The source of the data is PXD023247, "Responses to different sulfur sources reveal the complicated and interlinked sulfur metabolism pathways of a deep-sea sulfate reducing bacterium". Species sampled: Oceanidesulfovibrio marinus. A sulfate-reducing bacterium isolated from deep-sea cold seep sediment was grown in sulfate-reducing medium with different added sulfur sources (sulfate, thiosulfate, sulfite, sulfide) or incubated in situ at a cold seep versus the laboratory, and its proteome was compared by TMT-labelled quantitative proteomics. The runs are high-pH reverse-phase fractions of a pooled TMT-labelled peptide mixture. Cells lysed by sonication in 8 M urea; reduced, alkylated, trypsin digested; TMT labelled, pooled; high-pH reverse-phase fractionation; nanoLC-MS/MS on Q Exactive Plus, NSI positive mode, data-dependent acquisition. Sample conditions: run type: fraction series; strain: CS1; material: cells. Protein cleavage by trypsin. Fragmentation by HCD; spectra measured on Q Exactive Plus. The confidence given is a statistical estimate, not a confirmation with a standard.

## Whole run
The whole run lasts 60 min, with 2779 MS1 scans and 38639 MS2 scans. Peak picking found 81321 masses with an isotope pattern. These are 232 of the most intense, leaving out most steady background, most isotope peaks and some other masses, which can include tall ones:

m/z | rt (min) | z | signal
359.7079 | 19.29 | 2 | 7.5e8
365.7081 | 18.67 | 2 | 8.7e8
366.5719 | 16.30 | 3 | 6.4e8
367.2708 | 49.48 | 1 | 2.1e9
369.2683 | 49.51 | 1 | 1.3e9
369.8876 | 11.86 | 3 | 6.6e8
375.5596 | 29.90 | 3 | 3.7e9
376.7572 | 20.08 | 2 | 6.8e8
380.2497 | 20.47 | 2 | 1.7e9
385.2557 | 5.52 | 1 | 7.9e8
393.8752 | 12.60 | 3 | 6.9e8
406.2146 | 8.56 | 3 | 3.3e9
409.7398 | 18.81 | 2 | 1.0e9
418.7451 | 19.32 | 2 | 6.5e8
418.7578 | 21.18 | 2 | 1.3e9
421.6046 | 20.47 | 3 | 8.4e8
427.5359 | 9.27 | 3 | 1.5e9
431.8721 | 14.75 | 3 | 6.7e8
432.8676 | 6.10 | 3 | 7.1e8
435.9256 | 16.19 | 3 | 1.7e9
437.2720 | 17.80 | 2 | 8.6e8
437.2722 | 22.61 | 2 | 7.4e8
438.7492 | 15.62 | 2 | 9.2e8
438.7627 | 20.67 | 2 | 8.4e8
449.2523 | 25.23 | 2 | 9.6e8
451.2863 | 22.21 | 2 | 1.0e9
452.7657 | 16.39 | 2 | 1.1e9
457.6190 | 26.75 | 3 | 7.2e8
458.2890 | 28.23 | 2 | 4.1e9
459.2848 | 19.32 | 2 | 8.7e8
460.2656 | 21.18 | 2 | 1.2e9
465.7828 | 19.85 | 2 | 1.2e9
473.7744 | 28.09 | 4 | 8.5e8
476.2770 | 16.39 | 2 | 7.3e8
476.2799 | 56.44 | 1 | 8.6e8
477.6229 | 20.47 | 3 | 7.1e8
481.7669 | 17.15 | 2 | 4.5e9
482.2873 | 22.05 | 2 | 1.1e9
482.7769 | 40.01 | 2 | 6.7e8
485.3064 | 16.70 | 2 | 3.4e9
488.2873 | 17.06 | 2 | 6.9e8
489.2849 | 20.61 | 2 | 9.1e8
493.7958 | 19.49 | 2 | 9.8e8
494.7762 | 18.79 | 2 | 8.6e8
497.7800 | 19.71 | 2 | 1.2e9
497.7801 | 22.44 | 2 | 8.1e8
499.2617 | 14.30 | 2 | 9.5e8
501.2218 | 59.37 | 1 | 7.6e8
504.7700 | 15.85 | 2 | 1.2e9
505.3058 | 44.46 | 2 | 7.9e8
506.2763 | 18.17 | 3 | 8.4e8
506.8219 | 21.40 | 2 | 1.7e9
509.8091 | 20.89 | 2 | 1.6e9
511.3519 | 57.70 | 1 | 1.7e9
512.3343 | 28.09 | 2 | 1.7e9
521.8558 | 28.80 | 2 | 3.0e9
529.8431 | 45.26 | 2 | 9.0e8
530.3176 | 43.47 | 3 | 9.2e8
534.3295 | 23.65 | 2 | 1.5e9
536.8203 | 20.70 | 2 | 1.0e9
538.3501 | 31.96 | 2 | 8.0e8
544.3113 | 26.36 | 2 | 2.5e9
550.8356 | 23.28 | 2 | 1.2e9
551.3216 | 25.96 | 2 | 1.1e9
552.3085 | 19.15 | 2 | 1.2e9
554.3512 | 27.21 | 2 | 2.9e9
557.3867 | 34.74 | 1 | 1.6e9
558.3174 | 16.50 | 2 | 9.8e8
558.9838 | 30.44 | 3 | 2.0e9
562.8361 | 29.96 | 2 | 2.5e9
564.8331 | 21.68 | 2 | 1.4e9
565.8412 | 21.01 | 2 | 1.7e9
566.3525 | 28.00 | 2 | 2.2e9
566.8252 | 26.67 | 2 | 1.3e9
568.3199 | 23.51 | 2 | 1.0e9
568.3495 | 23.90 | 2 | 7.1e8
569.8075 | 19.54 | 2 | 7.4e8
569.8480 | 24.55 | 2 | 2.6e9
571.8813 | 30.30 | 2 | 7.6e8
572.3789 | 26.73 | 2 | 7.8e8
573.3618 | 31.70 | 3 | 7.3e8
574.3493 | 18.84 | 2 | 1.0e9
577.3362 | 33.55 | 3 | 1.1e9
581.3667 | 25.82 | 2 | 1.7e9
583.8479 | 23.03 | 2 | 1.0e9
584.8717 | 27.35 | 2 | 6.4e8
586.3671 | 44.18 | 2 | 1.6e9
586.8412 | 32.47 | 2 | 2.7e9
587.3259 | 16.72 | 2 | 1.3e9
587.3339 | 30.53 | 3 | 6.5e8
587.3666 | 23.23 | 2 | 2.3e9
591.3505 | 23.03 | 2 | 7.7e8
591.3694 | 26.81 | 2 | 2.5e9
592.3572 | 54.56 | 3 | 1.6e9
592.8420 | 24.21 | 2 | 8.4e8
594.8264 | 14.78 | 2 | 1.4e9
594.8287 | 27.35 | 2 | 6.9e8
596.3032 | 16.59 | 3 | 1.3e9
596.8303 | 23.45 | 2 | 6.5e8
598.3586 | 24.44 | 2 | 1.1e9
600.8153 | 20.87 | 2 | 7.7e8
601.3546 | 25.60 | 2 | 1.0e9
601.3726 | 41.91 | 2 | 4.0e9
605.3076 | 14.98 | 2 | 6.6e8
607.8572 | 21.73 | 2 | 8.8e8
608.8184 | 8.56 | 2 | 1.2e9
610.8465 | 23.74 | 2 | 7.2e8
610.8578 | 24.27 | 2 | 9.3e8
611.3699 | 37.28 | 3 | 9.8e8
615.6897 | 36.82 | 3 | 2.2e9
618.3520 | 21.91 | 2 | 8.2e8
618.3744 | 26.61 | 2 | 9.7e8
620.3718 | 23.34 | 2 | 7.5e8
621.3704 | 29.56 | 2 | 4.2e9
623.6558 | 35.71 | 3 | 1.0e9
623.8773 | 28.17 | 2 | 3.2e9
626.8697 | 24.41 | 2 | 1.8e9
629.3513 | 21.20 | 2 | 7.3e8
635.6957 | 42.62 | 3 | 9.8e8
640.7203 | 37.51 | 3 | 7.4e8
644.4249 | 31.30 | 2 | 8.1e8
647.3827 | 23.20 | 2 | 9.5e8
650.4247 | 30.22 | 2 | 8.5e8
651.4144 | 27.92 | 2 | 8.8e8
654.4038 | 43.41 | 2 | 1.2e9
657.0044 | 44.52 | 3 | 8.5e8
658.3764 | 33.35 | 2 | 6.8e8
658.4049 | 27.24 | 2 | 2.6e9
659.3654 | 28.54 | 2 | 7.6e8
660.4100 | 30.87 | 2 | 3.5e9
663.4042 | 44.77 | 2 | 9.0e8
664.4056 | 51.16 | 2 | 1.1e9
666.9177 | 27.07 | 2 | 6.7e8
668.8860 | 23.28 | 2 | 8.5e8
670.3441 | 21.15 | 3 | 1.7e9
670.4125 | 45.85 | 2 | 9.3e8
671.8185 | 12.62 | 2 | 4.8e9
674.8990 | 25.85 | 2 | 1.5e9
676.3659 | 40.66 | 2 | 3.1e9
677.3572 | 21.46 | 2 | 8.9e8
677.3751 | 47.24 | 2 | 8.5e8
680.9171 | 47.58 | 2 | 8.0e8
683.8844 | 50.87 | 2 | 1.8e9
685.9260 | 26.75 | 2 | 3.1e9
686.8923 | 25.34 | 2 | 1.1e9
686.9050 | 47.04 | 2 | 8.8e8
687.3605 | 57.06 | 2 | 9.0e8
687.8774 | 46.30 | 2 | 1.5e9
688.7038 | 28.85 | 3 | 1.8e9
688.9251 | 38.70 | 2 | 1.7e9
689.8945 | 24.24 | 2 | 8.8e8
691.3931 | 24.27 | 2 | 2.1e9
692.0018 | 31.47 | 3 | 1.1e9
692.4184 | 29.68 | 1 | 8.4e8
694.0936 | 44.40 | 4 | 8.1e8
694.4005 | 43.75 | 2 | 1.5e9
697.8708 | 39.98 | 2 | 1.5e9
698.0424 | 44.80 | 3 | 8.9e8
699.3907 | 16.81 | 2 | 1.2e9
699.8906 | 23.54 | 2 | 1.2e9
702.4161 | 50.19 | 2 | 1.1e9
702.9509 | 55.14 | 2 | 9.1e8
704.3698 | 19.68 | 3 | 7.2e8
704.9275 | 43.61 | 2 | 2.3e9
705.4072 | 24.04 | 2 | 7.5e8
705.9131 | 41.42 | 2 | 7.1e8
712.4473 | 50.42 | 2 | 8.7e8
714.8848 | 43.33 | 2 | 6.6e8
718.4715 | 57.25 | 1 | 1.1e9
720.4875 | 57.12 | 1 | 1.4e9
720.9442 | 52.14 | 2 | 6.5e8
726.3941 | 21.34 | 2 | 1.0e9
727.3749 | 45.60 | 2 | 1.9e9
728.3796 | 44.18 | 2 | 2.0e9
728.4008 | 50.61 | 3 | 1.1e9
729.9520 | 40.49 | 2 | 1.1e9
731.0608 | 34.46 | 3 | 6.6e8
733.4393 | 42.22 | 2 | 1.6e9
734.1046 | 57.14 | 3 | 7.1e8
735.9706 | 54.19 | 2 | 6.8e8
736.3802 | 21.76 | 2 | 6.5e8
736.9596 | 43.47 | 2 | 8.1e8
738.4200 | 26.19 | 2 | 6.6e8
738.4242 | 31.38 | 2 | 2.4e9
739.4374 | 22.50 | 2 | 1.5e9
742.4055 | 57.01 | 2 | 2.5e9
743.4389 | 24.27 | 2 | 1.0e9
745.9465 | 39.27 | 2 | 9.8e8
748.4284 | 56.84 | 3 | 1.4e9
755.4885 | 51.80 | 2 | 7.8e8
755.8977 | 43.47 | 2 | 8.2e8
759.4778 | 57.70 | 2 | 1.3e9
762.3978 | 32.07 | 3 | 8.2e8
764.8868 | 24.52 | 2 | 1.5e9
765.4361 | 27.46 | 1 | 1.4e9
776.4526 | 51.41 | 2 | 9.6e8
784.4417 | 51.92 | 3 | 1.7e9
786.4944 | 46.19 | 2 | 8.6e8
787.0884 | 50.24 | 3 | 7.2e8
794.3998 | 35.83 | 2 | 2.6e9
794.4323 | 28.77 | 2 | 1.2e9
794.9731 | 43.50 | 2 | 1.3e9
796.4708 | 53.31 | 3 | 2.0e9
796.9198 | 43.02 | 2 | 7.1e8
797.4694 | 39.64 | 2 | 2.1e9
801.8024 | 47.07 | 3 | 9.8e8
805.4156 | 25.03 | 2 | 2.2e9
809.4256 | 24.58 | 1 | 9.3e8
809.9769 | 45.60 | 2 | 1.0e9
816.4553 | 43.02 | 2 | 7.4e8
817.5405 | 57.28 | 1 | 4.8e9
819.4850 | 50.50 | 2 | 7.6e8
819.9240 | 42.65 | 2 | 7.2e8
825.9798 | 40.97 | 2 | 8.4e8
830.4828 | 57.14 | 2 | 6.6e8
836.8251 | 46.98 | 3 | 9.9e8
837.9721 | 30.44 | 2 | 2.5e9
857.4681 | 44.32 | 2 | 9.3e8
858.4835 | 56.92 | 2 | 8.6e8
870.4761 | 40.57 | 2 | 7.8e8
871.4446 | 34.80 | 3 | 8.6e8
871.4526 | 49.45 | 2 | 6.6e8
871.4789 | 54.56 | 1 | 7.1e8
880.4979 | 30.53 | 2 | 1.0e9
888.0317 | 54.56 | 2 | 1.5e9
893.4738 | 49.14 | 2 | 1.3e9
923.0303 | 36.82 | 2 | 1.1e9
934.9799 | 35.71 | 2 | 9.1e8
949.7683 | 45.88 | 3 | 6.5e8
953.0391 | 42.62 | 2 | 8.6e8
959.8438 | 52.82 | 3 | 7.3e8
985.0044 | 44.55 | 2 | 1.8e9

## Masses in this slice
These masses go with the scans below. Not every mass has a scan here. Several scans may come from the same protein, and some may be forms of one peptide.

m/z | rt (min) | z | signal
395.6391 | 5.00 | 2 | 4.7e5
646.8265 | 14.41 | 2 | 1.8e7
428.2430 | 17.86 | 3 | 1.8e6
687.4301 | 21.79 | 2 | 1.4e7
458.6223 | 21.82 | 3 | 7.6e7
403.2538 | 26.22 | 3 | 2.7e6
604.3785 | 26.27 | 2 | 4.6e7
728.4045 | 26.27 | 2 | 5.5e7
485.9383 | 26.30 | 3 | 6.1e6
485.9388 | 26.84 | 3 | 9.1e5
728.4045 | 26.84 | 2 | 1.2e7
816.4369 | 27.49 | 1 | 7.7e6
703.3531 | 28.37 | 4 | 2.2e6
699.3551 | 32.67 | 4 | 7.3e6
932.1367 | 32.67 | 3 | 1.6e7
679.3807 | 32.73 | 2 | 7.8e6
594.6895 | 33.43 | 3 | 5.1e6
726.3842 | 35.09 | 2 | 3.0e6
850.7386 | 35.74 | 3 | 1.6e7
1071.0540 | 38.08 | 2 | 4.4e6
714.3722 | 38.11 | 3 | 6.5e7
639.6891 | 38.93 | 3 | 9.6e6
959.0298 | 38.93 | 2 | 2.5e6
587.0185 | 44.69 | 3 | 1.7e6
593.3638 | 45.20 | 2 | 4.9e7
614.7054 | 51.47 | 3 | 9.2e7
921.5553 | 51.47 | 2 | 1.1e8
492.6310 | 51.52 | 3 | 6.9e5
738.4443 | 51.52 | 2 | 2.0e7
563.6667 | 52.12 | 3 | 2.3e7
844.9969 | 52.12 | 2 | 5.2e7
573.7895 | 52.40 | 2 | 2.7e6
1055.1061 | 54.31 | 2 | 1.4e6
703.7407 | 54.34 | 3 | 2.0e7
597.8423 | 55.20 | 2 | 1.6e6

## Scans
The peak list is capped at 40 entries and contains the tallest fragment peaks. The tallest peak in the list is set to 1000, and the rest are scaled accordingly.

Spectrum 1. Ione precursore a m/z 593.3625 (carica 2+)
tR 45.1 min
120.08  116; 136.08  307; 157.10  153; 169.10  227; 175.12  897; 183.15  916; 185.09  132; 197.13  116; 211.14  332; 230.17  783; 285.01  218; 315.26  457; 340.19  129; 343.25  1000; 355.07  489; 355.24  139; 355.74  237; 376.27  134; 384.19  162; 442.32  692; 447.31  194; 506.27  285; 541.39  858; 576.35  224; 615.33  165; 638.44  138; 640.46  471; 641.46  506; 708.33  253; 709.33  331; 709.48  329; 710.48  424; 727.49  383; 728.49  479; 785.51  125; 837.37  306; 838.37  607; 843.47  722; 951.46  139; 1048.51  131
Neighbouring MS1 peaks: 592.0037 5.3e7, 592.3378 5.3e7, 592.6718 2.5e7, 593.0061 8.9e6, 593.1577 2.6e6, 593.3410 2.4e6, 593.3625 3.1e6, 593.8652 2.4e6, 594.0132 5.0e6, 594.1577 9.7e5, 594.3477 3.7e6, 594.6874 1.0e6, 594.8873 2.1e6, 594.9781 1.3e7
Best hit: (+229.16)-LPVVFPER (98%)
Source protein: Glycosyltransferase family 2 protein (E8L03_15695, A0ABX6NI75)
Peak identities:
  120.08 imm F
  175.12 y1
  230.17 whole tag
  315.26 a1
  343.25 b1
  384.19 y3-NH3
  638.44 b4
  785.51 b5
  843.47 y7
Further peaks fit a co-eluting peptide: (+229.16)-LVVVSPIEDSPAYR (3+, m/z 592.00): b2 442.32, y4 506.27, b3 541.39, b4 640.46, y6 708.33, b5 727.49, y7 837.37

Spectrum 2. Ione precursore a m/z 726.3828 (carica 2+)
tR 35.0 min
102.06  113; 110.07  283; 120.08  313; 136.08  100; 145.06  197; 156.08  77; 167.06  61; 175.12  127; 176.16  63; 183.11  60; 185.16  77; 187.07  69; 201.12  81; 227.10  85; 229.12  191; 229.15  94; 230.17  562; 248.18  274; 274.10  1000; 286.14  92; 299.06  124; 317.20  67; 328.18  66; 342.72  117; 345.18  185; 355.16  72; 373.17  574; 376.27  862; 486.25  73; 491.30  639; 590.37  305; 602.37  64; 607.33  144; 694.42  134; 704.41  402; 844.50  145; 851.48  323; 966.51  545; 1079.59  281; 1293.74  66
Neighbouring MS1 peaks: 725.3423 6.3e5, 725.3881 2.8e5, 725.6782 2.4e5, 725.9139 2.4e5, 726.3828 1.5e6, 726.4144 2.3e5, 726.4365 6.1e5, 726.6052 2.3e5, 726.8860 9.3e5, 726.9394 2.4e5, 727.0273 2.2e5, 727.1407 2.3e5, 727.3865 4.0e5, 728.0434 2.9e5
Best hit: SGEVIDFNVDK(+229.16) (99%)
Source protein: Ribonucleoside triphosphate reductase (E8L03_12815, A0ABX6NGK4)
Peak identities:
  102.06 imm E
  120.08 imm F
  145.06 b2
  187.07 int. GE
  201.12 int. EV-CO
  229.12 int. EV
  230.17 whole tag
  274.10 b3
  286.14 int. GEV
  328.18 int. VID
  345.18 a4
  355.16 b4-H2O
  373.17 b4
  376.27 y1
  486.25 b5
  491.30 y2
  590.37 y3
  704.41 y4
  851.48 y5
  966.51 y6
  1079.59 y7

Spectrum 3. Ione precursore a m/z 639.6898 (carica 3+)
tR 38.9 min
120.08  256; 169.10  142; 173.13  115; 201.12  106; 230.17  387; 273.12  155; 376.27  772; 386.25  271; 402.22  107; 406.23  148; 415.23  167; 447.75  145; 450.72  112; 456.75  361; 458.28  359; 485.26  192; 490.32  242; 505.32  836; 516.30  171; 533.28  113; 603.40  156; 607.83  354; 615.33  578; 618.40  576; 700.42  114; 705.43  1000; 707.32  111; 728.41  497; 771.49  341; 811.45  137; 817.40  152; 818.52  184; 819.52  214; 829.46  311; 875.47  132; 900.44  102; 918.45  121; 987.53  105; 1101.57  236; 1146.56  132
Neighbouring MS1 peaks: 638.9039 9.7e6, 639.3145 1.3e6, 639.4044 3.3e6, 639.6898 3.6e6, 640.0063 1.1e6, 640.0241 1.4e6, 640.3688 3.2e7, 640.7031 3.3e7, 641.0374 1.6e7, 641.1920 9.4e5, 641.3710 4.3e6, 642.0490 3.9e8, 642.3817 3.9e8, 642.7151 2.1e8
Best hit: (+229.16)-ASGAWDTVEPALNK(+229.16) (99%)
Source protein: Alcohol dehydrogenase (DQK91_04400, A0A6P1ZLB7)
Peak identities:
  230.17 whole tag
  376.27 y1
  386.25 y5++
  490.32 y2
  516.30 b4
  603.40 y3
  771.49 y5
  817.40 b6
  900.44 b7-H2O
  918.45 b7
  1146.56 b9
Further peaks fit a co-eluting peptide: (+229.16)-GDVNLTTGNLSLEK(+229.16) (3+, m/z 640.37): b2 402.22, y2 505.32, b4 615.33, y3 618.40, y4 705.43, b5 728.41, y5 818.52, b6 829.46, b8 987.53, b9 1101.57

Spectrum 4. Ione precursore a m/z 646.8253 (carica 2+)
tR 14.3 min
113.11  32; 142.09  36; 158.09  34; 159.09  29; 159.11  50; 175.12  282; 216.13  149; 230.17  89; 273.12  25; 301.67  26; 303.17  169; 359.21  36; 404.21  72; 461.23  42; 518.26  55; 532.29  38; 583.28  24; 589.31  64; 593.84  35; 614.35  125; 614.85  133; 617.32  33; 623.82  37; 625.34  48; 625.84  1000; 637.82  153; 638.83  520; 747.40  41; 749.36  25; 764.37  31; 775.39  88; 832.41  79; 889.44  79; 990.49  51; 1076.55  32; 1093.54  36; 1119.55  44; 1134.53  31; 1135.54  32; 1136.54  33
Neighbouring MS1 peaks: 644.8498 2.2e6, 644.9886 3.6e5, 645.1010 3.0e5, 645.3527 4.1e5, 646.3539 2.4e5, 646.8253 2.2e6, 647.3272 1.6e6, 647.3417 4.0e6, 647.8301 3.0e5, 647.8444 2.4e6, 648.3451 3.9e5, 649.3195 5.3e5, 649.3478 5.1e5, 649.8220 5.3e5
Best hit: no confident match

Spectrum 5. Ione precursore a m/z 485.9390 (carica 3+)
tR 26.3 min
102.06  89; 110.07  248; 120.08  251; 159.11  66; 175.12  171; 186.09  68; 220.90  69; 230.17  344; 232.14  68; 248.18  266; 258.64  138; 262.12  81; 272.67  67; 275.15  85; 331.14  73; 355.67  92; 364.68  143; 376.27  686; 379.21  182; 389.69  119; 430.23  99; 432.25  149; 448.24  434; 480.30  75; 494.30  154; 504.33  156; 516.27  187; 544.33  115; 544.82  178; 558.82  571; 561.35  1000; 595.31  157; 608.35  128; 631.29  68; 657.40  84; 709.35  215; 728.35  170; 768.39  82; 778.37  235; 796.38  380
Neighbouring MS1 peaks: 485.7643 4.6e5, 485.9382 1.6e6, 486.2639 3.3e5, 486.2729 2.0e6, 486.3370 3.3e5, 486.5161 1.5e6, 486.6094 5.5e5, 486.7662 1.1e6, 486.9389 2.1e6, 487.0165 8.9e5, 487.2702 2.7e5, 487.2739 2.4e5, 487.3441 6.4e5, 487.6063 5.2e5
Best hit: (+229.16)-W(+31.99)FNSVGQK(+229.16) (90%)
Source protein: Alcohol dehydrogenase (DQK91_04400, A0A6P1ZLB7)
Peak identities:
  120.08 imm F
  186.09 int. GQ
  230.17 whole tag
  262.12 int. FN
  272.67 y3-NH3++
  376.27 y1
  448.24 b1
  504.33 y2
  544.33 y3-NH3
  561.35 y3
  595.31 b2
  709.35 b3
  768.39 a4
  778.37 b4-H2O
  796.38 b4

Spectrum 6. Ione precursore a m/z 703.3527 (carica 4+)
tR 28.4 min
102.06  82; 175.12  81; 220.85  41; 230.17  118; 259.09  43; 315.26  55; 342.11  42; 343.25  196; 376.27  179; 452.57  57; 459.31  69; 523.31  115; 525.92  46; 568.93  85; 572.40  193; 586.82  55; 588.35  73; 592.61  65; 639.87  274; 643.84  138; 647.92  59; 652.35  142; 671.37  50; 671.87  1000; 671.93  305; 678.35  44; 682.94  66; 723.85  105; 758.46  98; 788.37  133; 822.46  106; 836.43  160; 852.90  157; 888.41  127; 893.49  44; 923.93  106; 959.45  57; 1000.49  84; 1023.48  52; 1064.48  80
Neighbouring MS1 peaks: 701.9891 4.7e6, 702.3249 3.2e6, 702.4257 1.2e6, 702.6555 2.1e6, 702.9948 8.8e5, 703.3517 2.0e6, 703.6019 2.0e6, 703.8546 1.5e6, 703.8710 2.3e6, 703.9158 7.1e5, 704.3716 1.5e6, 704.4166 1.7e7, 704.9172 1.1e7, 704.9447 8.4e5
Best hit: (+229.16)-VRPNPTYDNC(+57.02)EEAAAAGLEM(+15.99)K(+229.16) (99%)
Source protein: Alcohol dehydrogenase (DQK91_04400, A0A6P1ZLB7)
Peak identities:
  102.06 imm E
  230.17 whole tag
  376.27 y1
  459.31 y2-CH4SO
  523.31 y2
  586.82 b8++
  588.35 y3-CH4SO
  643.84 b9++
  652.35 y3
  723.85 b10++
  758.46 y5-CH4SO
  788.37 b11++
  822.46 y5
  852.90 b12++
  888.41 b13++
  893.49 y6
  923.93 b14++
  959.45 b15++
  1023.48 b17++

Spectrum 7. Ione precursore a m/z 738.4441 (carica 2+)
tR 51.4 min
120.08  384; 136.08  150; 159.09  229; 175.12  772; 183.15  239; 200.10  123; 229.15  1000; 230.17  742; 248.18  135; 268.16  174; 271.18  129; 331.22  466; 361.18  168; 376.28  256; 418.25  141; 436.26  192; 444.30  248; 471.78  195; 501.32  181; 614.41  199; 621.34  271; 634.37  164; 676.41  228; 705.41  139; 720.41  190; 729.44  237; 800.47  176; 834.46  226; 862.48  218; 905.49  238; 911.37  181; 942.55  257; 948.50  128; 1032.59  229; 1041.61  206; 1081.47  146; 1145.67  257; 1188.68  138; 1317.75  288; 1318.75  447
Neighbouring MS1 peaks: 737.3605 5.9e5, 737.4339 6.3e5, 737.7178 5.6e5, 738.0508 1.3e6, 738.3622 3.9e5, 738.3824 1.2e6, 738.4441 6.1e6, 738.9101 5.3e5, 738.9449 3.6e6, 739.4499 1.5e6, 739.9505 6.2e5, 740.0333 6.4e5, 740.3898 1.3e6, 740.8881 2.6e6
Best hit: (+229.16)-TLGLGEAAVFLR (99%)
Source protein: Molybdenum transport system permease (modB, A0A6P1ZJ66)
Peak identities:
  120.08 imm F
  175.12 y1
  230.17 whole tag
  271.18 y2-NH3
  331.22 b1
  418.25 y3-NH3
  444.30 b2
  501.32 b3
  614.41 b4
  676.41 y6
  729.44 parent-H2O++
  800.47 b6
  862.48 y8
  942.55 b8
  1032.59 y10
  1041.61 b9
  1145.67 y11
  1188.68 b10

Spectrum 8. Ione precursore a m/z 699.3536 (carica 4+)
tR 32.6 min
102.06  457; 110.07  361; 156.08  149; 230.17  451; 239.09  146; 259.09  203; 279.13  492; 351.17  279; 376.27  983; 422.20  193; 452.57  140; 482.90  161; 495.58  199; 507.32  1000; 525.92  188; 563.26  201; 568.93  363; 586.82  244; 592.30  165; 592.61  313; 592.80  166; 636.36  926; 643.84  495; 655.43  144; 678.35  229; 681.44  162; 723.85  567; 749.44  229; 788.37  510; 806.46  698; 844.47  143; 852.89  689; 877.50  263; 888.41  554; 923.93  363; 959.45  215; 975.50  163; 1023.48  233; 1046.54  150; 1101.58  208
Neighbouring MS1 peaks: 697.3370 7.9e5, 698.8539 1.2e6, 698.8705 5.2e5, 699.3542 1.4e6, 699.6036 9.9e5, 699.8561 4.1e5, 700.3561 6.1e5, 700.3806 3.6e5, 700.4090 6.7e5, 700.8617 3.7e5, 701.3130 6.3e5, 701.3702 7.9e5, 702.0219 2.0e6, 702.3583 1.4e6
Relative to scan 6, this peptide measures about 16.00 Da lighter. Shared peaks include scan 6's b10++, b11++, b12++, b13++, b14++, b15++, b17++ and y1. Moved by the same mass: scan 6's y2 to 507.32, y3 to 636.36, y5 to 806.46, y6 to 877.50.
Best hit: (+229.16)-VRPNPTYDNC(+57.02)EEAAAAGLEMK(+229.16) (99%)
Source protein: Alcohol dehydrogenase (DQK91_04400, A0A6P1ZLB7)
Peak identities:
  102.06 imm E
  230.17 whole tag
  259.09 int. EE
  376.27 y1
  507.32 y2
  586.82 b8++
  636.36 y3
  643.84 b9++
  723.85 b10++
  749.44 y4
  788.37 b11++
  806.46 y5
  852.89 b12++
  877.50 y6
  888.41 b13++
  923.93 b14++
  959.45 b15++
  1023.48 b17++

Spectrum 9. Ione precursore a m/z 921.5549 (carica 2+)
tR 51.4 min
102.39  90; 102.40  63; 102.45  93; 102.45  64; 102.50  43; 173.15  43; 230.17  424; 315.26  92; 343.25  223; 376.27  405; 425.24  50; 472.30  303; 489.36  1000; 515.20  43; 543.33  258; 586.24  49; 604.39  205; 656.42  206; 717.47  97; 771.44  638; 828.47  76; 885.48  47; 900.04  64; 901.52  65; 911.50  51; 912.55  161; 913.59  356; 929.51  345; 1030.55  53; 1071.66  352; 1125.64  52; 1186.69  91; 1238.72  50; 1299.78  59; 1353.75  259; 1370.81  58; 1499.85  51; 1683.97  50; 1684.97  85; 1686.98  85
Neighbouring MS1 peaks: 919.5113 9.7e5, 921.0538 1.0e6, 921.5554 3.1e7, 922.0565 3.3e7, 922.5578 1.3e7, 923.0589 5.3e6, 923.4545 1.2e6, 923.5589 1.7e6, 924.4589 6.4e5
Best hit: (+229.16)-LEALDGTPVIDIK(+229.16) (99%)
Source protein: tRNA (N6-threonylcarbamoyladenosine(37)-N6)-methyltransferase TrmO (tsaA, A0A6P1ZH42)
Peak identities:
  230.17 whole tag
  315.26 a1
  343.25 b1
  376.27 y1
  425.24 int. PVID
  472.30 b2
  489.36 y2
  543.33 b3
  604.39 y3
  656.42 b4
  717.47 y4
  771.44 b5
  828.47 b6
  901.52 a7
  911.50 b7-H2O
  912.55 parent-H2O++
  913.59 y6
  929.51 b7
  1071.66 y8
  1125.64 b9
  1186.69 y9
  1238.72 b10
  1299.78 y10
  1353.75 b11
  1370.81 y11
  1499.85 y12

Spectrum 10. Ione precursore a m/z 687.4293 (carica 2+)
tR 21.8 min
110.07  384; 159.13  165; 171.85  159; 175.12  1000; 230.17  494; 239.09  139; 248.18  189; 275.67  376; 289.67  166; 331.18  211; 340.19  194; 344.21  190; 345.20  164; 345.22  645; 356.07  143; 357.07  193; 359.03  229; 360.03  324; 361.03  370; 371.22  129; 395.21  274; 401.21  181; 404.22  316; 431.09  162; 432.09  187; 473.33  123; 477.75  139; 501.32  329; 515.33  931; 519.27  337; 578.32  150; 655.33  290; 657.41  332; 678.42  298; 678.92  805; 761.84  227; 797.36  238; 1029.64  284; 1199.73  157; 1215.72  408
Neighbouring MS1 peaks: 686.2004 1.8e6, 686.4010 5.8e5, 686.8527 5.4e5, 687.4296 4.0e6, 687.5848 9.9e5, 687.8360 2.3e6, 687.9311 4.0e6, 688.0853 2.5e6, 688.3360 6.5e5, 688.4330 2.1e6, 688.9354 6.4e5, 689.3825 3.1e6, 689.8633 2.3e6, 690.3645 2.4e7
Best hit: unknown

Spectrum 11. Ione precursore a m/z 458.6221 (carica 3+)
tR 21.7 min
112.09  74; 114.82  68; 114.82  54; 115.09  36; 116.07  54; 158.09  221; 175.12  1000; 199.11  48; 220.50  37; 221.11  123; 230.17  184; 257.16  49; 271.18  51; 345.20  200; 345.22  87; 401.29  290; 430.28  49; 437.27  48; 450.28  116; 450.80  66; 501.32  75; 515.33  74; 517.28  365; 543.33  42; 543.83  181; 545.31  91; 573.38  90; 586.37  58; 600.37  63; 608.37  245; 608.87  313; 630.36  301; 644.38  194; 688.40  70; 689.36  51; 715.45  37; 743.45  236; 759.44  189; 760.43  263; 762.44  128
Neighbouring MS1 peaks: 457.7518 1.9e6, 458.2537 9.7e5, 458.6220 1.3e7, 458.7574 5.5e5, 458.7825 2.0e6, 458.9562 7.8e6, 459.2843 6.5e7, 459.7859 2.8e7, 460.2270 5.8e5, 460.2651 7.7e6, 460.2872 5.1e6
Best hit: (+229.16)-DK(+229.16)VVEGLR (65%) / (+229.16)-ALK(+229.16)EEGIR (5%)
Another sequence also explains some of the peaks.
Source protein: Alcohol dehydrogenase (DQK91_04400, A0A6P1ZLB7), if the peptide is right
Peak identities under the best match:
  112.09 imm R-NH3
  158.09 y1-NH3
  175.12 y1
  230.17 whole tag
  271.18 y2-NH3
  345.20 b1
  345.22 y3
  450.80 b4++
  543.83 b6++
  600.37 b7++

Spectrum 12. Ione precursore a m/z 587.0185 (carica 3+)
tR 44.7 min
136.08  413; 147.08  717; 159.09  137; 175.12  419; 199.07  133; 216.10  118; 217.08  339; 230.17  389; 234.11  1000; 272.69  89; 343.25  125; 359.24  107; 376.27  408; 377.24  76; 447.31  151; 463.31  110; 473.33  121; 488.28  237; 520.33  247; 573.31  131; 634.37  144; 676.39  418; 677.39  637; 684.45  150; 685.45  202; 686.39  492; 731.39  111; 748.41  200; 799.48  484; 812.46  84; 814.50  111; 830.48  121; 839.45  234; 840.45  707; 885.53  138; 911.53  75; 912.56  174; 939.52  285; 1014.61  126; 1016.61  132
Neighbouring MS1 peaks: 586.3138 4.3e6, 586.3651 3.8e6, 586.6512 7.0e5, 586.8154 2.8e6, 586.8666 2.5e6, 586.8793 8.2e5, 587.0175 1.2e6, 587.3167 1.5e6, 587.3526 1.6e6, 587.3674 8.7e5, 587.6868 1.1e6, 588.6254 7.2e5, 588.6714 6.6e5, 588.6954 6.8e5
Best hit: (+229.16)-DVELILVNNGSK(+229.16) (99%)
Source protein: Glycosyltransferase family 2 protein (E8L03_15695, A0ABX6NI75)
Peak identities:
  230.17 whole tag
  376.27 y1
  463.31 y2
  520.33 y3
  573.31 b3
  634.37 y4
  686.39 b4
  731.39 y5-NH3
  748.41 y5
  799.48 b5
  912.56 b6

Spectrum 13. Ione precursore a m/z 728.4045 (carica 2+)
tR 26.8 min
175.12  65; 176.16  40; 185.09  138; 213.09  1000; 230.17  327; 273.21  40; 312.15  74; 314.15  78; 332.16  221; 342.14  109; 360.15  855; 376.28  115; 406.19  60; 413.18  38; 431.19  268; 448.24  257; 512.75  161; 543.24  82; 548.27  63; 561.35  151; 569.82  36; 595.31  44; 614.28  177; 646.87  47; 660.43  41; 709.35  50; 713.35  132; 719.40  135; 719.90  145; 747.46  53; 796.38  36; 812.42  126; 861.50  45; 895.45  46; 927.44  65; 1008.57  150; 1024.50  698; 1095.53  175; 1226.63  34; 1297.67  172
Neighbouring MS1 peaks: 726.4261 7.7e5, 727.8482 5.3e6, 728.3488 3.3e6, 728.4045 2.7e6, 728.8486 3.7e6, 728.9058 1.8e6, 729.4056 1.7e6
Same neutral mass as scan 5, at another charge. Shared peaks include that scan's b1, b2, b3, b4, y1 and y3.
Best hit: (+229.16)-W(+31.99)FNSVGQK(+229.16) (90%)
Source protein: Alcohol dehydrogenase (DQK91_04400, A0A6P1ZLB7)
Peak identities:
  230.17 whole tag
  376.28 y1
  448.24 b1
  561.35 y3
  595.31 b2
  660.43 y4
  709.35 b3
  719.40 parent-H2O++
  719.90 parent-NH3++
  747.46 y5
  796.38 b4
  861.50 y6
  895.45 b5
  1008.57 y7

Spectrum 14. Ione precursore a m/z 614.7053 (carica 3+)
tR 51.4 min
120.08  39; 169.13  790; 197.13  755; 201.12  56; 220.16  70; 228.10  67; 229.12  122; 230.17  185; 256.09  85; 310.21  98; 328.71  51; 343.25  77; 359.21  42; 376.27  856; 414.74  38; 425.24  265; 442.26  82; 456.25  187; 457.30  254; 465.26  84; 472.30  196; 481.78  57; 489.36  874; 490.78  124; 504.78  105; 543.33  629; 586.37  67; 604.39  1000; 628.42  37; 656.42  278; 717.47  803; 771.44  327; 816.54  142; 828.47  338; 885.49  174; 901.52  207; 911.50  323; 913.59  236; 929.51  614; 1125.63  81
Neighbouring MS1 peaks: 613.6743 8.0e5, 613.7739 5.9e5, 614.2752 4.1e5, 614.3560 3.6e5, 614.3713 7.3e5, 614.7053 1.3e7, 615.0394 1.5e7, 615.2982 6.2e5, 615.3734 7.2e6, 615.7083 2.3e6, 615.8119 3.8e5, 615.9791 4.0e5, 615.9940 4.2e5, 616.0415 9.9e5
Same neutral mass as scan 9, at another charge and at about the same time. The peaks in common include that scan's b6, b7, b9, y1, y2, y3, y4 and y6.
Best hit: (+229.16)-LEALDGTPVIDIK(+229.16) (99%)
Source protein: tRNA (N6-threonylcarbamoyladenosine(37)-N6)-methyltransferase TrmO (tsaA, A0A6P1ZH42)
Peak identities:
  169.13 int. PV-CO
  197.13 int. PV
  201.12 int. LD-CO
  229.12 int. LD
  230.17 whole tag
  310.21 int. PVI
  343.25 b1
  376.27 y1
  425.24 int. PVID
  457.30 y6++
  472.30 b2
  489.36 y2
  543.33 b3
  586.37 y3-H2O
  604.39 y3
  628.42 a4
  656.42 b4
  717.47 y4
  771.44 b5
  816.54 y5
  828.47 b6
  901.52 a7
  911.50 b7-H2O
  913.59 y6
  929.51 b7
  1125.63 b9

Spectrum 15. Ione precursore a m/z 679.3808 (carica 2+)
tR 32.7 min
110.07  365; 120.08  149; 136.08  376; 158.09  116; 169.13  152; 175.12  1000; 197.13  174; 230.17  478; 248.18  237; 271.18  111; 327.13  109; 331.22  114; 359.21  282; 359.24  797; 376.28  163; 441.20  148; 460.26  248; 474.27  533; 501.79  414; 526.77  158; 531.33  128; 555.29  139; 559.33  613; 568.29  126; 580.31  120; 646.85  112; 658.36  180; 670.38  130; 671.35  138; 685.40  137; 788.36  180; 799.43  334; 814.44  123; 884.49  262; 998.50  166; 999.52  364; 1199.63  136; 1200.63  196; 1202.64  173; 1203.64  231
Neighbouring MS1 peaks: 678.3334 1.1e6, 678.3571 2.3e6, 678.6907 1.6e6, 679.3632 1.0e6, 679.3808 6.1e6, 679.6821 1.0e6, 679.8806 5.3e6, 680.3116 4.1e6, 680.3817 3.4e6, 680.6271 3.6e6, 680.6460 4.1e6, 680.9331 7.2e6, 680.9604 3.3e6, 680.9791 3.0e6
Best hit: (+229.16)-ETVPIDDALR (99%)
Source protein: CRISPR-associated exonuclease Cas4 (cas4, A0ABX6NKP4)
Peak identities:
  158.09 y1-NH3
  169.13 int. VP-CO
  175.12 y1
  197.13 int. VP
  230.17 whole tag
  271.18 y2-NH3
  331.22 a1
  359.21 b1
  359.24 y3
  441.20 int. PIDD
  460.26 b2
  474.27 y4
  531.33 a3
  559.33 b3
  670.38 parent-H2O++
  799.43 y7
  884.49 b6
  999.52 b7

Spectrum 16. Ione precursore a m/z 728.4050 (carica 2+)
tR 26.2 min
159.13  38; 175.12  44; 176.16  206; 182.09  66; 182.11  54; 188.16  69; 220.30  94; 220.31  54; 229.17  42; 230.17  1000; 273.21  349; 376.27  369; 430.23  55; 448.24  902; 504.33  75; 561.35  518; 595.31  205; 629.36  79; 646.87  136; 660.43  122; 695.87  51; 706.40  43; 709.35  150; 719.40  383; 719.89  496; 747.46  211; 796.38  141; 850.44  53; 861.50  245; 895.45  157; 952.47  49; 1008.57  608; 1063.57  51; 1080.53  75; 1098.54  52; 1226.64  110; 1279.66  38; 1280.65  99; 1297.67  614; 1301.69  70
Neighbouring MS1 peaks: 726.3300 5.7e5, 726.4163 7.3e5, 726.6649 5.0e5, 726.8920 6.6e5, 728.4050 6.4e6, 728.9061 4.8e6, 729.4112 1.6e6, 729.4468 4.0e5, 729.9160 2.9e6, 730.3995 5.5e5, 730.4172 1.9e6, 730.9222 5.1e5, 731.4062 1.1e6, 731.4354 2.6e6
The same neutral mass as scan 5, in a different charge state and at about the same time. Shared peaks include that scan's b1, b2, b3, b4, y1, y2 and y3.
Best hit: (+229.16)-W(+31.99)FNSVGQK(+229.16) (90%)
Source protein: Alcohol dehydrogenase (DQK91_04400, A0A6P1ZLB7)
Peak identities:
  230.17 whole tag
  376.27 y1
  448.24 b1
  504.33 y2
  561.35 y3
  595.31 b2
  660.43 y4
  709.35 b3
  719.40 parent-H2O++
  719.89 parent-NH3++
  747.46 y5
  796.38 b4
  861.50 y6
  895.45 b5
  952.47 b6
  1008.57 y7
  1080.53 b7

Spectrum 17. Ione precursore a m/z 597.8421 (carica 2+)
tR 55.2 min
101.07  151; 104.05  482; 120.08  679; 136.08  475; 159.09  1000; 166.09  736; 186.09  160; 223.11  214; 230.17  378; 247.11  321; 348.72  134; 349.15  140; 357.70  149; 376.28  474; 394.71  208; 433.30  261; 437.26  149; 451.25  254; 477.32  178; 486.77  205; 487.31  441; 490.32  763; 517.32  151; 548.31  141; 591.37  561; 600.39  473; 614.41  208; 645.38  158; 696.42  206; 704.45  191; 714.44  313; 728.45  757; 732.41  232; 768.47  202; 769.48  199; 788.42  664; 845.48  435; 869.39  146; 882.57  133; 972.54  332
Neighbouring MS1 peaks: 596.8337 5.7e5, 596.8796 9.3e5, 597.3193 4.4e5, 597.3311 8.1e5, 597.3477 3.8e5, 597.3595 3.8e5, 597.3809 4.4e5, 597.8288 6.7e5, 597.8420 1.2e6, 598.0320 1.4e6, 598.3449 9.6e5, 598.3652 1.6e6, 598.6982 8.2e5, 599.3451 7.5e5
Best hit: (+229.16)-GVVAGTMLAF (55%)
Source protein: Molybdenum transport system permease (modB, A0A6P1ZJ66), if the peptide is right
Peak identities:
  104.05 imm M
  120.08 imm F
  166.09 y1
  230.17 whole tag
  696.42 b6-H2O
  714.44 b6
  845.48 b7

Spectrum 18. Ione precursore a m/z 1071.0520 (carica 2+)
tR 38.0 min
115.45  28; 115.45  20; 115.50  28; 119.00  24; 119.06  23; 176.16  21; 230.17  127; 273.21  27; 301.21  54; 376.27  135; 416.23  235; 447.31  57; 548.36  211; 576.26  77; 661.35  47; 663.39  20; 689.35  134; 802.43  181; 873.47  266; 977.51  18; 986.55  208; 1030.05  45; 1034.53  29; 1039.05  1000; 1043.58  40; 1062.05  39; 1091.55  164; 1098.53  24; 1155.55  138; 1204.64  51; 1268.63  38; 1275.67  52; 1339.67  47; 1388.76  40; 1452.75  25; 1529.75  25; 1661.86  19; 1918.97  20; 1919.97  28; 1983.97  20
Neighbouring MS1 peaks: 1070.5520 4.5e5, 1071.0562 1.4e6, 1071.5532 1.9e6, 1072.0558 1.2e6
Best hit: (+229.16)-ADC(+57.02)ILAIGGGSSM(+15.99)DTAK(+229.16) (99%)
Source protein: Alcohol dehydrogenase (DQK91_04400, A0A6P1ZLB7)
Peak identities:
  230.17 whole tag
  273.21 a1
  301.21 b1
  376.27 y1
  416.23 b2
  447.31 y2
  548.36 y3
  576.26 b3
  661.35 a4
  663.39 y4
  689.35 b4
  802.43 b5
  873.47 b6
  977.51 y8-CH4SO
  986.55 b7
  1034.53 y9-CH4SO
  1039.05 parent-CH4SO++
  1043.58 b8
  1062.05 parent-H2O++
  1091.55 y10-CH4SO
  1098.53 y9
  1155.55 y10
  1204.64 y11-CH4SO
  1268.63 y11
  1275.67 y12-CH4SO
  1339.67 y12
  1388.76 y13-CH4SO
  1452.75 y13
  1529.75 b14-CH4SO

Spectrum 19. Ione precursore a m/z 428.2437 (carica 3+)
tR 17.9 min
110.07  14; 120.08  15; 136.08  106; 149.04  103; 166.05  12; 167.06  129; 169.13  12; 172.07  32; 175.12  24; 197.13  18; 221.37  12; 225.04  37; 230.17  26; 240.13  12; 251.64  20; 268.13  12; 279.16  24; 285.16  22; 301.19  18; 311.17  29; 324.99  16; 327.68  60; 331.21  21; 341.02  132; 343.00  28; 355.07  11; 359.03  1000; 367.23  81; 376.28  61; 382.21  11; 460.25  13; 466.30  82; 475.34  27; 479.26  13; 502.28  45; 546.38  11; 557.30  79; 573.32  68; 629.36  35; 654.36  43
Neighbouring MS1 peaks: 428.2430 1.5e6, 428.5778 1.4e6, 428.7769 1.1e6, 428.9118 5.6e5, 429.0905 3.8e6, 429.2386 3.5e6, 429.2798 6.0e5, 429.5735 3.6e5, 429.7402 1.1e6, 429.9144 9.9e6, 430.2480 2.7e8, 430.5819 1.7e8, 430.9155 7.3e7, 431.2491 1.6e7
Best hit: (+229.16)-HVYPPEVGR (99%)
Source protein: Ribonucleoside triphosphate reductase (E8L03_12815, A0ABX6NGK4)
Peak identities:
  110.07 imm H
  136.08 imm Y
  175.12 y1
  230.17 whole tag
  279.16 y5++
  327.68 y6++
  331.21 y3
  367.23 b1
  460.25 y4
  466.30 b2
  557.30 y5
  629.36 b3
  654.36 y6

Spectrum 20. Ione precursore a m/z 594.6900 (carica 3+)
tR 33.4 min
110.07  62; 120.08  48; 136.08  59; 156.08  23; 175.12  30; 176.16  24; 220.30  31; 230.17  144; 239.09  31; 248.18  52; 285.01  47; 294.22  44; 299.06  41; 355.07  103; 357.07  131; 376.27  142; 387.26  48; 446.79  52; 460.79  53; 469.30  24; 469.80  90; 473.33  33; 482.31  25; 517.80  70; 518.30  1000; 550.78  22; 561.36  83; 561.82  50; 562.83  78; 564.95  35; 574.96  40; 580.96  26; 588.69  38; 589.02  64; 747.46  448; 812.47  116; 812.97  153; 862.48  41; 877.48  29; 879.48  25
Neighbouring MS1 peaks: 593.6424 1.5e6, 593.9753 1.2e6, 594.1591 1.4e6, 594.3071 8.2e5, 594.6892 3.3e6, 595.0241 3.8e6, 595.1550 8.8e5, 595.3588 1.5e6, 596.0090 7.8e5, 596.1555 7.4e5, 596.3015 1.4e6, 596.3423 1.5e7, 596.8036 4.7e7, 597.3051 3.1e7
Against scan 16, the neutral mass is about 326.25 Da heavier. Recurring here: scan 16's y1, y3 and y5.
Best hit: (+229.16)-K(+229.16)WFN(+0.98)SVGQK(+229.16) (99%)
Source protein: Alcohol dehydrogenase (DQK91_04400, A0A6P1ZLB7)
Peak identities:
  120.08 imm F
  230.17 whole tag
  294.22 b1++
  376.27 y1
  387.26 b2++
  460.79 b3++
  518.30 b4++
  561.36 y3
  561.82 b5++
  588.69 parent-H2O+++
  589.02 parent-H2O+++ isotope
  747.46 y5
  862.48 y6

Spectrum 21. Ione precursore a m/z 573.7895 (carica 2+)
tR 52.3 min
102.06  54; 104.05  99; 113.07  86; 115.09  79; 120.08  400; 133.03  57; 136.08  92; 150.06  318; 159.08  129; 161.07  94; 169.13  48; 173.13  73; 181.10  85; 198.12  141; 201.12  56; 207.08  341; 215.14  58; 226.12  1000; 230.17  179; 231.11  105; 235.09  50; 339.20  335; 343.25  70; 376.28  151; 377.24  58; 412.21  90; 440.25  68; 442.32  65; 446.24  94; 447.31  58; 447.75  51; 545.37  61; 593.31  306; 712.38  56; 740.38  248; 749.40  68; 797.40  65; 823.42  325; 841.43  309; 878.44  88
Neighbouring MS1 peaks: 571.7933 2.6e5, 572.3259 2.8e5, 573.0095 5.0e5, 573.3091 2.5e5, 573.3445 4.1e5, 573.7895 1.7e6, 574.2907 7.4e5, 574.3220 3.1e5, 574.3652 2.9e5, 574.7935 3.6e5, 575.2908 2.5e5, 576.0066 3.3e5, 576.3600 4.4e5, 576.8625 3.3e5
Best hit: (+229.16)-DTFFTVGM (99%)
Source protein: Glycosyltransferase family 2 protein (E8L03_15695, A0ABX6NI75)
Peak identities:
  104.05 imm M
  120.08 imm F
  150.06 y1
  207.08 y2
  230.17 whole tag
  446.24 b2
  593.31 b3
  712.38 a4
  740.38 b4
  823.42 b5-H2O
  841.43 b5

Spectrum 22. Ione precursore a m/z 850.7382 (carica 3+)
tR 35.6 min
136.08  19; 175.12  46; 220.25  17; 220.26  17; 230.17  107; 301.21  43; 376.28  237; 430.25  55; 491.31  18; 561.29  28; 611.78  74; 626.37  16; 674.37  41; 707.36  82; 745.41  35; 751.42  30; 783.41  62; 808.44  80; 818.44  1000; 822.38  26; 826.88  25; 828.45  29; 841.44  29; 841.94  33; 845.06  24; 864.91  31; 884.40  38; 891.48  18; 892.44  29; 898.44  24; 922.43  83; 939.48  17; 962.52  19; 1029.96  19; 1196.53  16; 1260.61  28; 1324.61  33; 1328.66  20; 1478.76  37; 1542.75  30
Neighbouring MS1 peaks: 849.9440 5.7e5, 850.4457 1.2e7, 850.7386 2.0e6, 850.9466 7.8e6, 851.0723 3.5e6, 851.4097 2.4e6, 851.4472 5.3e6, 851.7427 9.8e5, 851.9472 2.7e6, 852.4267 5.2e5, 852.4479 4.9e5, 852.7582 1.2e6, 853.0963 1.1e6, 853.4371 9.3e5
Best hit: (+229.16)-NFTDDREDITTDDGYAFAVR (90%)
Source protein: Ribonucleoside triphosphate reductase (E8L03_12815, A0ABX6NGK4)
Peak identities:
  136.08 imm Y
  175.12 y1
  230.17 whole tag
  611.78 b8++
  707.36 b4
  783.41 y7
  822.38 b5
  826.88 b12++
  845.06 parent-NH3+++
  864.91 y15++
  884.40 b13++
  898.44 y8
  922.43 y16++
  1029.96 b16++

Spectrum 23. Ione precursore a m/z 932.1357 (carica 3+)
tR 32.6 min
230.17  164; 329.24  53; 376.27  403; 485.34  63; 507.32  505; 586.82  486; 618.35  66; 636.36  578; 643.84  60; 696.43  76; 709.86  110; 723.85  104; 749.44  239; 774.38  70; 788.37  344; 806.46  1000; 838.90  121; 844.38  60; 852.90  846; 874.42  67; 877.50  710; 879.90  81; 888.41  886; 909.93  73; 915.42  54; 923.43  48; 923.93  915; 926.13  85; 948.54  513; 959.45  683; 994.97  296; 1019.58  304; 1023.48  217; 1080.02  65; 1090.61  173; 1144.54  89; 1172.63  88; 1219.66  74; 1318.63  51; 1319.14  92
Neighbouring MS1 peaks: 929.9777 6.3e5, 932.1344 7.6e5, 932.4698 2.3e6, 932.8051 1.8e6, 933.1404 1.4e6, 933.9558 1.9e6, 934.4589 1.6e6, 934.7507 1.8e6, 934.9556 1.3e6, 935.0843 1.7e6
The same neutral mass as scan 8, in a different charge state and at about the same time. Recurring here: scan 8's b15++, b17++, y1, y2, y3, y4, y5 and y6.
Best hit: (+229.16)-VRPNPTYDNC(+57.02)EEAAAAGLEMK(+229.16) (99%)
Source protein: Alcohol dehydrogenase (DQK91_04400, A0A6P1ZLB7)
Peak identities:
  230.17 whole tag
  329.24 b1
  376.27 y1
  485.34 b2
  507.32 y2
  586.82 b8++
  618.35 y3-H2O
  636.36 y3
  643.84 b9++
  696.43 b4
  723.85 b10++
  749.44 y4
  788.37 b11++
  806.46 y5
  844.38 b12-NH3++
  852.90 b12++
  877.50 y6
  879.90 b13-NH3++
  888.41 b13++
  915.42 b14-NH3++
  923.93 b14++
  926.13 parent-H2O+++
  948.54 y7
  959.45 b15++
  994.97 b16++
  1019.58 y8
  1023.48 b17++
  1080.02 b18++
  1090.61 y9
  1144.54 b19++
  1172.63 b8
  1219.66 y10

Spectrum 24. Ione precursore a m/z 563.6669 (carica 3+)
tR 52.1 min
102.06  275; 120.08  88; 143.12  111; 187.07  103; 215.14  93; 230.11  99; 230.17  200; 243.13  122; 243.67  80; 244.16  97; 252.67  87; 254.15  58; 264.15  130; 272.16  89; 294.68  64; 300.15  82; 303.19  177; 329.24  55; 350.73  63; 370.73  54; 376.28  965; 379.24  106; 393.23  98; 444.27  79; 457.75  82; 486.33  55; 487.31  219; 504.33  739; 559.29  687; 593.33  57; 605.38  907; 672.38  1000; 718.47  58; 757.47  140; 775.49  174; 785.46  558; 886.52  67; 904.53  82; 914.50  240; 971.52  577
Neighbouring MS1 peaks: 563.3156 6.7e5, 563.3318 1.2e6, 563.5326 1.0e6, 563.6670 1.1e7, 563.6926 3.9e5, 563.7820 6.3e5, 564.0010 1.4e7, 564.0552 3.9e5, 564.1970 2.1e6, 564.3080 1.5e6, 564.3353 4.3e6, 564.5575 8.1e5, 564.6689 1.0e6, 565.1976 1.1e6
Best hit: (+229.16)-VN(+0.98)DILEGLTQK(+229.16) (99%)
Source protein: Alcohol dehydrogenase (DQK91_04400, A0A6P1ZLB7)
Peak identities:
  102.06 imm E
  187.07 int. EG
  215.14 int. LT
  230.11 int. TQ
  230.17 whole tag
  243.13 int. LE
  244.16 y2-NH3++
  252.67 y2++
  254.15 int. GLT-H2O
  272.16 int. GLT
  294.68 y3-NH3++
  300.15 int. LEG
  303.19 y3++
  329.24 b1
  350.73 y4-H2O++
  376.28 y1
  379.24 y5-H2O++
  444.27 b2
  486.33 y2-H2O
  487.31 y2-NH3
  504.33 y2
  559.29 b3
  605.38 y3
  672.38 b4
  718.47 y4
  757.47 y5-H2O
  775.49 y5
  785.46 b5
  886.52 y6-H2O
  904.53 y6
  914.50 b6
  971.52 b7

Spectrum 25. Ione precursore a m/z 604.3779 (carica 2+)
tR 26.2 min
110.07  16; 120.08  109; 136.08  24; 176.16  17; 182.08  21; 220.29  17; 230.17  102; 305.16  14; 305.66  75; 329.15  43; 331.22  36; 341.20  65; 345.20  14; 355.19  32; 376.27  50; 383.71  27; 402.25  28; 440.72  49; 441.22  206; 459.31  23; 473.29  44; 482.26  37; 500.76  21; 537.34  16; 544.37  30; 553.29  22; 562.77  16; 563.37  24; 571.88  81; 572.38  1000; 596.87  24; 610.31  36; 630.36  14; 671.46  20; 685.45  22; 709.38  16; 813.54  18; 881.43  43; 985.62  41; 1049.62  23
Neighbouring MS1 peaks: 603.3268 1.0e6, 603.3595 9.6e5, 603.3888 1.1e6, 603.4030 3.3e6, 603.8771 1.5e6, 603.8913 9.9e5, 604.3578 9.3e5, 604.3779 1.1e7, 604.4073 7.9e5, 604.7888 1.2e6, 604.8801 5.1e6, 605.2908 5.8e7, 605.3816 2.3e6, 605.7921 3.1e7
Best hit: (+229.16)-TAAVLM(+15.99)K(+229.16) (90%)
Source protein: Alcohol dehydrogenase (DQK91_04400, A0A6P1ZLB7)
Peak identities:
  230.17 whole tag
  331.22 b1
  376.27 y1
  402.25 b2
  459.31 y2-CH4SO
  473.29 b3
  572.38 parent-CH4SO++
  671.46 y4-CH4SO
  685.45 b5
  813.54 y6-CH4SO

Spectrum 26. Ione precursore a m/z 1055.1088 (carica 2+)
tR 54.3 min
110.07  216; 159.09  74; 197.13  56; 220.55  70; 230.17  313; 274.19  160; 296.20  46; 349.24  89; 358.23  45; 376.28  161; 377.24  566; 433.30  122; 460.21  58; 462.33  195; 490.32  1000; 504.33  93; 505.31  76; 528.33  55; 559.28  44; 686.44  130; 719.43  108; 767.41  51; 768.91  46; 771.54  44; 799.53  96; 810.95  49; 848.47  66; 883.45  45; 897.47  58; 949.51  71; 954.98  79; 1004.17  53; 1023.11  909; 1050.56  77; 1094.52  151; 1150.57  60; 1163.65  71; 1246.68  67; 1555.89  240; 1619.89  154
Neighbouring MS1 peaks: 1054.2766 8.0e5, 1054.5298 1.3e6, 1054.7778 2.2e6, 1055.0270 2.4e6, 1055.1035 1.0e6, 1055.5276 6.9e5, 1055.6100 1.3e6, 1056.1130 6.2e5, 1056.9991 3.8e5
Best hit: (+229.16)-FIPVIM(+15.99)LTTESQAGK(+229.16) (99%)
Source protein: Response regulator (DQK91_07230, A0A6P1ZM92)
Peak identities:
  197.13 int. PV
  230.17 whole tag
  349.24 a1
  376.28 y1
  377.24 b1
  433.30 y2
  462.33 a2
  490.32 b2
  504.33 y3
  686.44 b4
  719.43 y5
  771.54 a5
  799.53 b5
  848.47 y6
  949.51 y7
  1023.11 parent-CH4SO++
  1050.56 y8
  1163.65 y9
  1246.68 y10-CH4SO
  1555.89 y13-CH4SO
  1619.89 y13

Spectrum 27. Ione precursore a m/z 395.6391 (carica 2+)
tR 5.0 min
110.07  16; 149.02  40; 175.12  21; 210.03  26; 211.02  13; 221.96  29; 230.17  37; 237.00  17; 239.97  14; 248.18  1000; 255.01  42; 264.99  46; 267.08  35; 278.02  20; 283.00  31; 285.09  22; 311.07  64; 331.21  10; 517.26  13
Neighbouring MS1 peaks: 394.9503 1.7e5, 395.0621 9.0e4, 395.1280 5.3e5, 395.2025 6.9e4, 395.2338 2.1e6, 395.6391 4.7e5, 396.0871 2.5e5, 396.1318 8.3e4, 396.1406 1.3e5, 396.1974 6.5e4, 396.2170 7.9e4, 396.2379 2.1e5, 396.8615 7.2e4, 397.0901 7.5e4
Best hit: unidentified

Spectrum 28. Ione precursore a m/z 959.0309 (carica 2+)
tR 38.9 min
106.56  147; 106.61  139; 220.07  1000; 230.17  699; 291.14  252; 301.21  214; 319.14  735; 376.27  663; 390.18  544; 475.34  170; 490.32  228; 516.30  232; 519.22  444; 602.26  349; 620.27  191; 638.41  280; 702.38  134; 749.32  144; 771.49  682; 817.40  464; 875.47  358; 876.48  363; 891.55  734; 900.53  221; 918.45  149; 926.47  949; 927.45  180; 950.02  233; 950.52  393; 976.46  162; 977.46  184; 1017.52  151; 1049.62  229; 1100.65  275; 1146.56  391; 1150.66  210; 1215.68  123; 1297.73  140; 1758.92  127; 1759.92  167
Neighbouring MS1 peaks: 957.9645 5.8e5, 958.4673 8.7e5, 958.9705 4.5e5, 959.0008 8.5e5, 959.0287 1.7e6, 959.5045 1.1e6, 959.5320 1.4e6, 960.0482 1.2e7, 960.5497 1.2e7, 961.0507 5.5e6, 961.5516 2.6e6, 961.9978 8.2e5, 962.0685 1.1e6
Same neutral mass as scan 3, in a different charge state and at about the same time. Recurring here: scan 3's b4, b6, b7, b9, y1, y2 and y5.
Best hit: (+229.16)-ASGAWDTVEPALNK(+229.16) (99%)
Source protein: Alcohol dehydrogenase (DQK91_04400, A0A6P1ZLB7)
Peak identities:
  230.17 whole tag
  301.21 b1
  376.27 y1
  490.32 y2
  516.30 b4
  702.38 b5
  771.49 y5
  817.40 b6
  900.53 y6
  918.45 b7
  950.02 parent-H2O++
  950.52 parent-H2O++ isotope
  1017.52 b8
  1100.65 y8
  1146.56 b9
  1215.68 y9

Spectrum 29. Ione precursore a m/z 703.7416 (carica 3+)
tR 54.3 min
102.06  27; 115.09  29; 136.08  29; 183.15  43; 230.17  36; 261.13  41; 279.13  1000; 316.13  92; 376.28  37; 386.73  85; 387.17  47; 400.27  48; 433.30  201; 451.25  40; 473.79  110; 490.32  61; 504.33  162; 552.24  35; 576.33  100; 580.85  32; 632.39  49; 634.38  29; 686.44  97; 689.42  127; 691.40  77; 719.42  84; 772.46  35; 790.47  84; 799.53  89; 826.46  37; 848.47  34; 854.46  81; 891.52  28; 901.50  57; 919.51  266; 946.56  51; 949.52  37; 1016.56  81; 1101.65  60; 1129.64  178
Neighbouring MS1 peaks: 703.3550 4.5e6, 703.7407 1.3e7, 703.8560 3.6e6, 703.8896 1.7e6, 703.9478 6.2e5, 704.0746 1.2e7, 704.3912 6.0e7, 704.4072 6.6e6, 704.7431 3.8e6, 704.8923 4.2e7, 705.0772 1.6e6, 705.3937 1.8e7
Same neutral mass as scan 26, in a different charge state and at about the same time. Shared peaks include that scan's b4, b5, y1, y2, y3, y5, y6 and y7.
Best hit: (+229.16)-FIPVIM(+15.99)LTTESQAGK(+229.16) (99%)
Source protein: Response regulator (DQK91_07230, A0A6P1ZM92)
Peak identities:
  102.06 imm E
  230.17 whole tag
  376.28 y1
  433.30 y2
  490.32 b2
  504.33 y3
  632.39 y4
  686.44 b4
  719.42 y5
  799.53 b5
  848.47 y6
  946.56 b6
  949.52 y7

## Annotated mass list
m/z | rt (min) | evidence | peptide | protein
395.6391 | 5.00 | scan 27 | unassigned | -
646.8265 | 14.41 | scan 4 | unassigned | -
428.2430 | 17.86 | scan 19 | (+229.16)-HVYPPEVGR | Ribonucleoside triphosphate reductase (A0ABX6NGK4)
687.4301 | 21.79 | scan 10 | unassigned | -
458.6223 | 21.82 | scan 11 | (+229.16)-DK(+229.16)VVEGLR (uncertain) | Alcohol dehydrogenase (A0A6P1ZLB7), if the peptide is right
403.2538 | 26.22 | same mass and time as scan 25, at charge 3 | (+229.16)-TAAVLM(+15.99)K(+229.16) | Alcohol dehydrogenase (A0A6P1ZLB7)
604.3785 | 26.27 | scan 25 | (+229.16)-TAAVLM(+15.99)K(+229.16) | Alcohol dehydrogenase (A0A6P1ZLB7)
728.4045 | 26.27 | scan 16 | (+229.16)-W(+31.99)FNSVGQK(+229.16) | Alcohol dehydrogenase (A0A6P1ZLB7)
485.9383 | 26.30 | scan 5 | (+229.16)-W(+31.99)FNSVGQK(+229.16) | Alcohol dehydrogenase (A0A6P1ZLB7)
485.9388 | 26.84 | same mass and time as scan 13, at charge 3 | (+229.16)-W(+31.99)FNSVGQK(+229.16) | Alcohol dehydrogenase (A0A6P1ZLB7)
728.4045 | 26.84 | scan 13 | (+229.16)-W(+31.99)FNSVGQK(+229.16) | Alcohol dehydrogenase (A0A6P1ZLB7)
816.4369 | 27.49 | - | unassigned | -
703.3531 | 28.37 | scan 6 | (+229.16)-VRPNPTYDNC(+57.02)EEAAAAGLEM(+15.99)K(+229.16) | Alcohol dehydrogenase (A0A6P1ZLB7)
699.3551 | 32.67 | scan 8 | (+229.16)-VRPNPTYDNC(+57.02)EEAAAAGLEMK(+229.16) | Alcohol dehydrogenase (A0A6P1ZLB7)
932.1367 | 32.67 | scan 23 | (+229.16)-VRPNPTYDNC(+57.02)EEAAAAGLEMK(+229.16) | Alcohol dehydrogenase (A0A6P1ZLB7)
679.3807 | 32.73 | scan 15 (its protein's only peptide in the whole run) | (+229.16)-ETVPIDDALR | cas4 (rests on one peptide)
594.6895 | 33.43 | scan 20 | (+229.16)-K(+229.16)WFN(+0.98)SVGQK(+229.16) | Alcohol dehydrogenase (A0A6P1ZLB7)
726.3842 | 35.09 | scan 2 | SGEVIDFNVDK(+229.16) | Ribonucleoside triphosphate reductase (A0ABX6NGK4)
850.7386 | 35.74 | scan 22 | (+229.16)-NFTDDREDITTDDGYAFAVR | Ribonucleoside triphosphate reductase (A0ABX6NGK4)
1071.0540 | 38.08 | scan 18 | (+229.16)-ADC(+57.02)ILAIGGGSSM(+15.99)DTAK(+229.16) | Alcohol dehydrogenase (A0A6P1ZLB7)
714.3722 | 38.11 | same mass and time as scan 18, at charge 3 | (+229.16)-ADC(+57.02)ILAIGGGSSM(+15.99)DTAK(+229.16) | Alcohol dehydrogenase (A0A6P1ZLB7)
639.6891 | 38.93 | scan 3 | (+229.16)-ASGAWDTVEPALNK(+229.16) | Alcohol dehydrogenase (A0A6P1ZLB7)
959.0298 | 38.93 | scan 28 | (+229.16)-ASGAWDTVEPALNK(+229.16) | Alcohol dehydrogenase (A0A6P1ZLB7)
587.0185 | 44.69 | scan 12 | (+229.16)-DVELILVNNGSK(+229.16) | Glycosyltransferase family 2 protein (A0ABX6NI75)
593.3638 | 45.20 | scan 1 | (+229.16)-LPVVFPER | Glycosyltransferase family 2 protein (A0ABX6NI75)
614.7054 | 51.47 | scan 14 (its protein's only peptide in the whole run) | (+229.16)-LEALDGTPVIDIK(+229.16) | tsaA (rests on one peptide)
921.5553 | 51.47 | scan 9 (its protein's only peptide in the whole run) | (+229.16)-LEALDGTPVIDIK(+229.16) | tsaA (rests on one peptide)
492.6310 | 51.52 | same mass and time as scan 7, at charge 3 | (+229.16)-TLGLGEAAVFLR | modB
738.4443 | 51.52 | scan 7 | (+229.16)-TLGLGEAAVFLR | modB
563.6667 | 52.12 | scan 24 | (+229.16)-VN(+0.98)DILEGLTQK(+229.16) | Alcohol dehydrogenase (A0A6P1ZLB7)
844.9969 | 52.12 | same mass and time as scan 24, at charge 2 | (+229.16)-VN(+0.98)DILEGLTQK(+229.16) | Alcohol dehydrogenase (A0A6P1ZLB7)
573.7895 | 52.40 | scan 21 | (+229.16)-DTFFTVGM | Glycosyltransferase family 2 protein (A0ABX6NI75)
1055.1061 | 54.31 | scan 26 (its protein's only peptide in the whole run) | (+229.16)-FIPVIM(+15.99)LTTESQAGK(+229.16) | Response regulator (A0A6P1ZM92) (rests on one peptide)
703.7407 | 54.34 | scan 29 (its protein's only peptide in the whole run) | (+229.16)-FIPVIM(+15.99)LTTESQAGK(+229.16) | Response regulator (A0A6P1ZM92) (rests on one peptide)
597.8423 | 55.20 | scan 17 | (+229.16)-GVVAGTMLAF (uncertain) | modB, if the peptide is right

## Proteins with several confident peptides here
- Scans 1, 12 and 21: 3 peptides of Glycosyltransferase family 2 protein (E8L03_15695, A0ABX6NI75). These scans cover residues 31-42, 129-136 and 193-200 of its 233 residues.
- Scans 2, 19 and 22: 3 peptides of Ribonucleoside triphosphate reductase (E8L03_12815, A0ABX6NGK4). These scans cover residues 38-48, 177-185 and 516-535 of its 730 residues.
- Scans 3, 5, 6, 8, 13, 16, 18, 20, 23, 24, 25 and 28: 7 peptides of Alcohol dehydrogenase (DQK91_04400, A0A6P1ZLB7). These scans cover residues 33-43, 59-72, 83-127 and 343-351 of its 400 residues. Scan 11 may belong here too.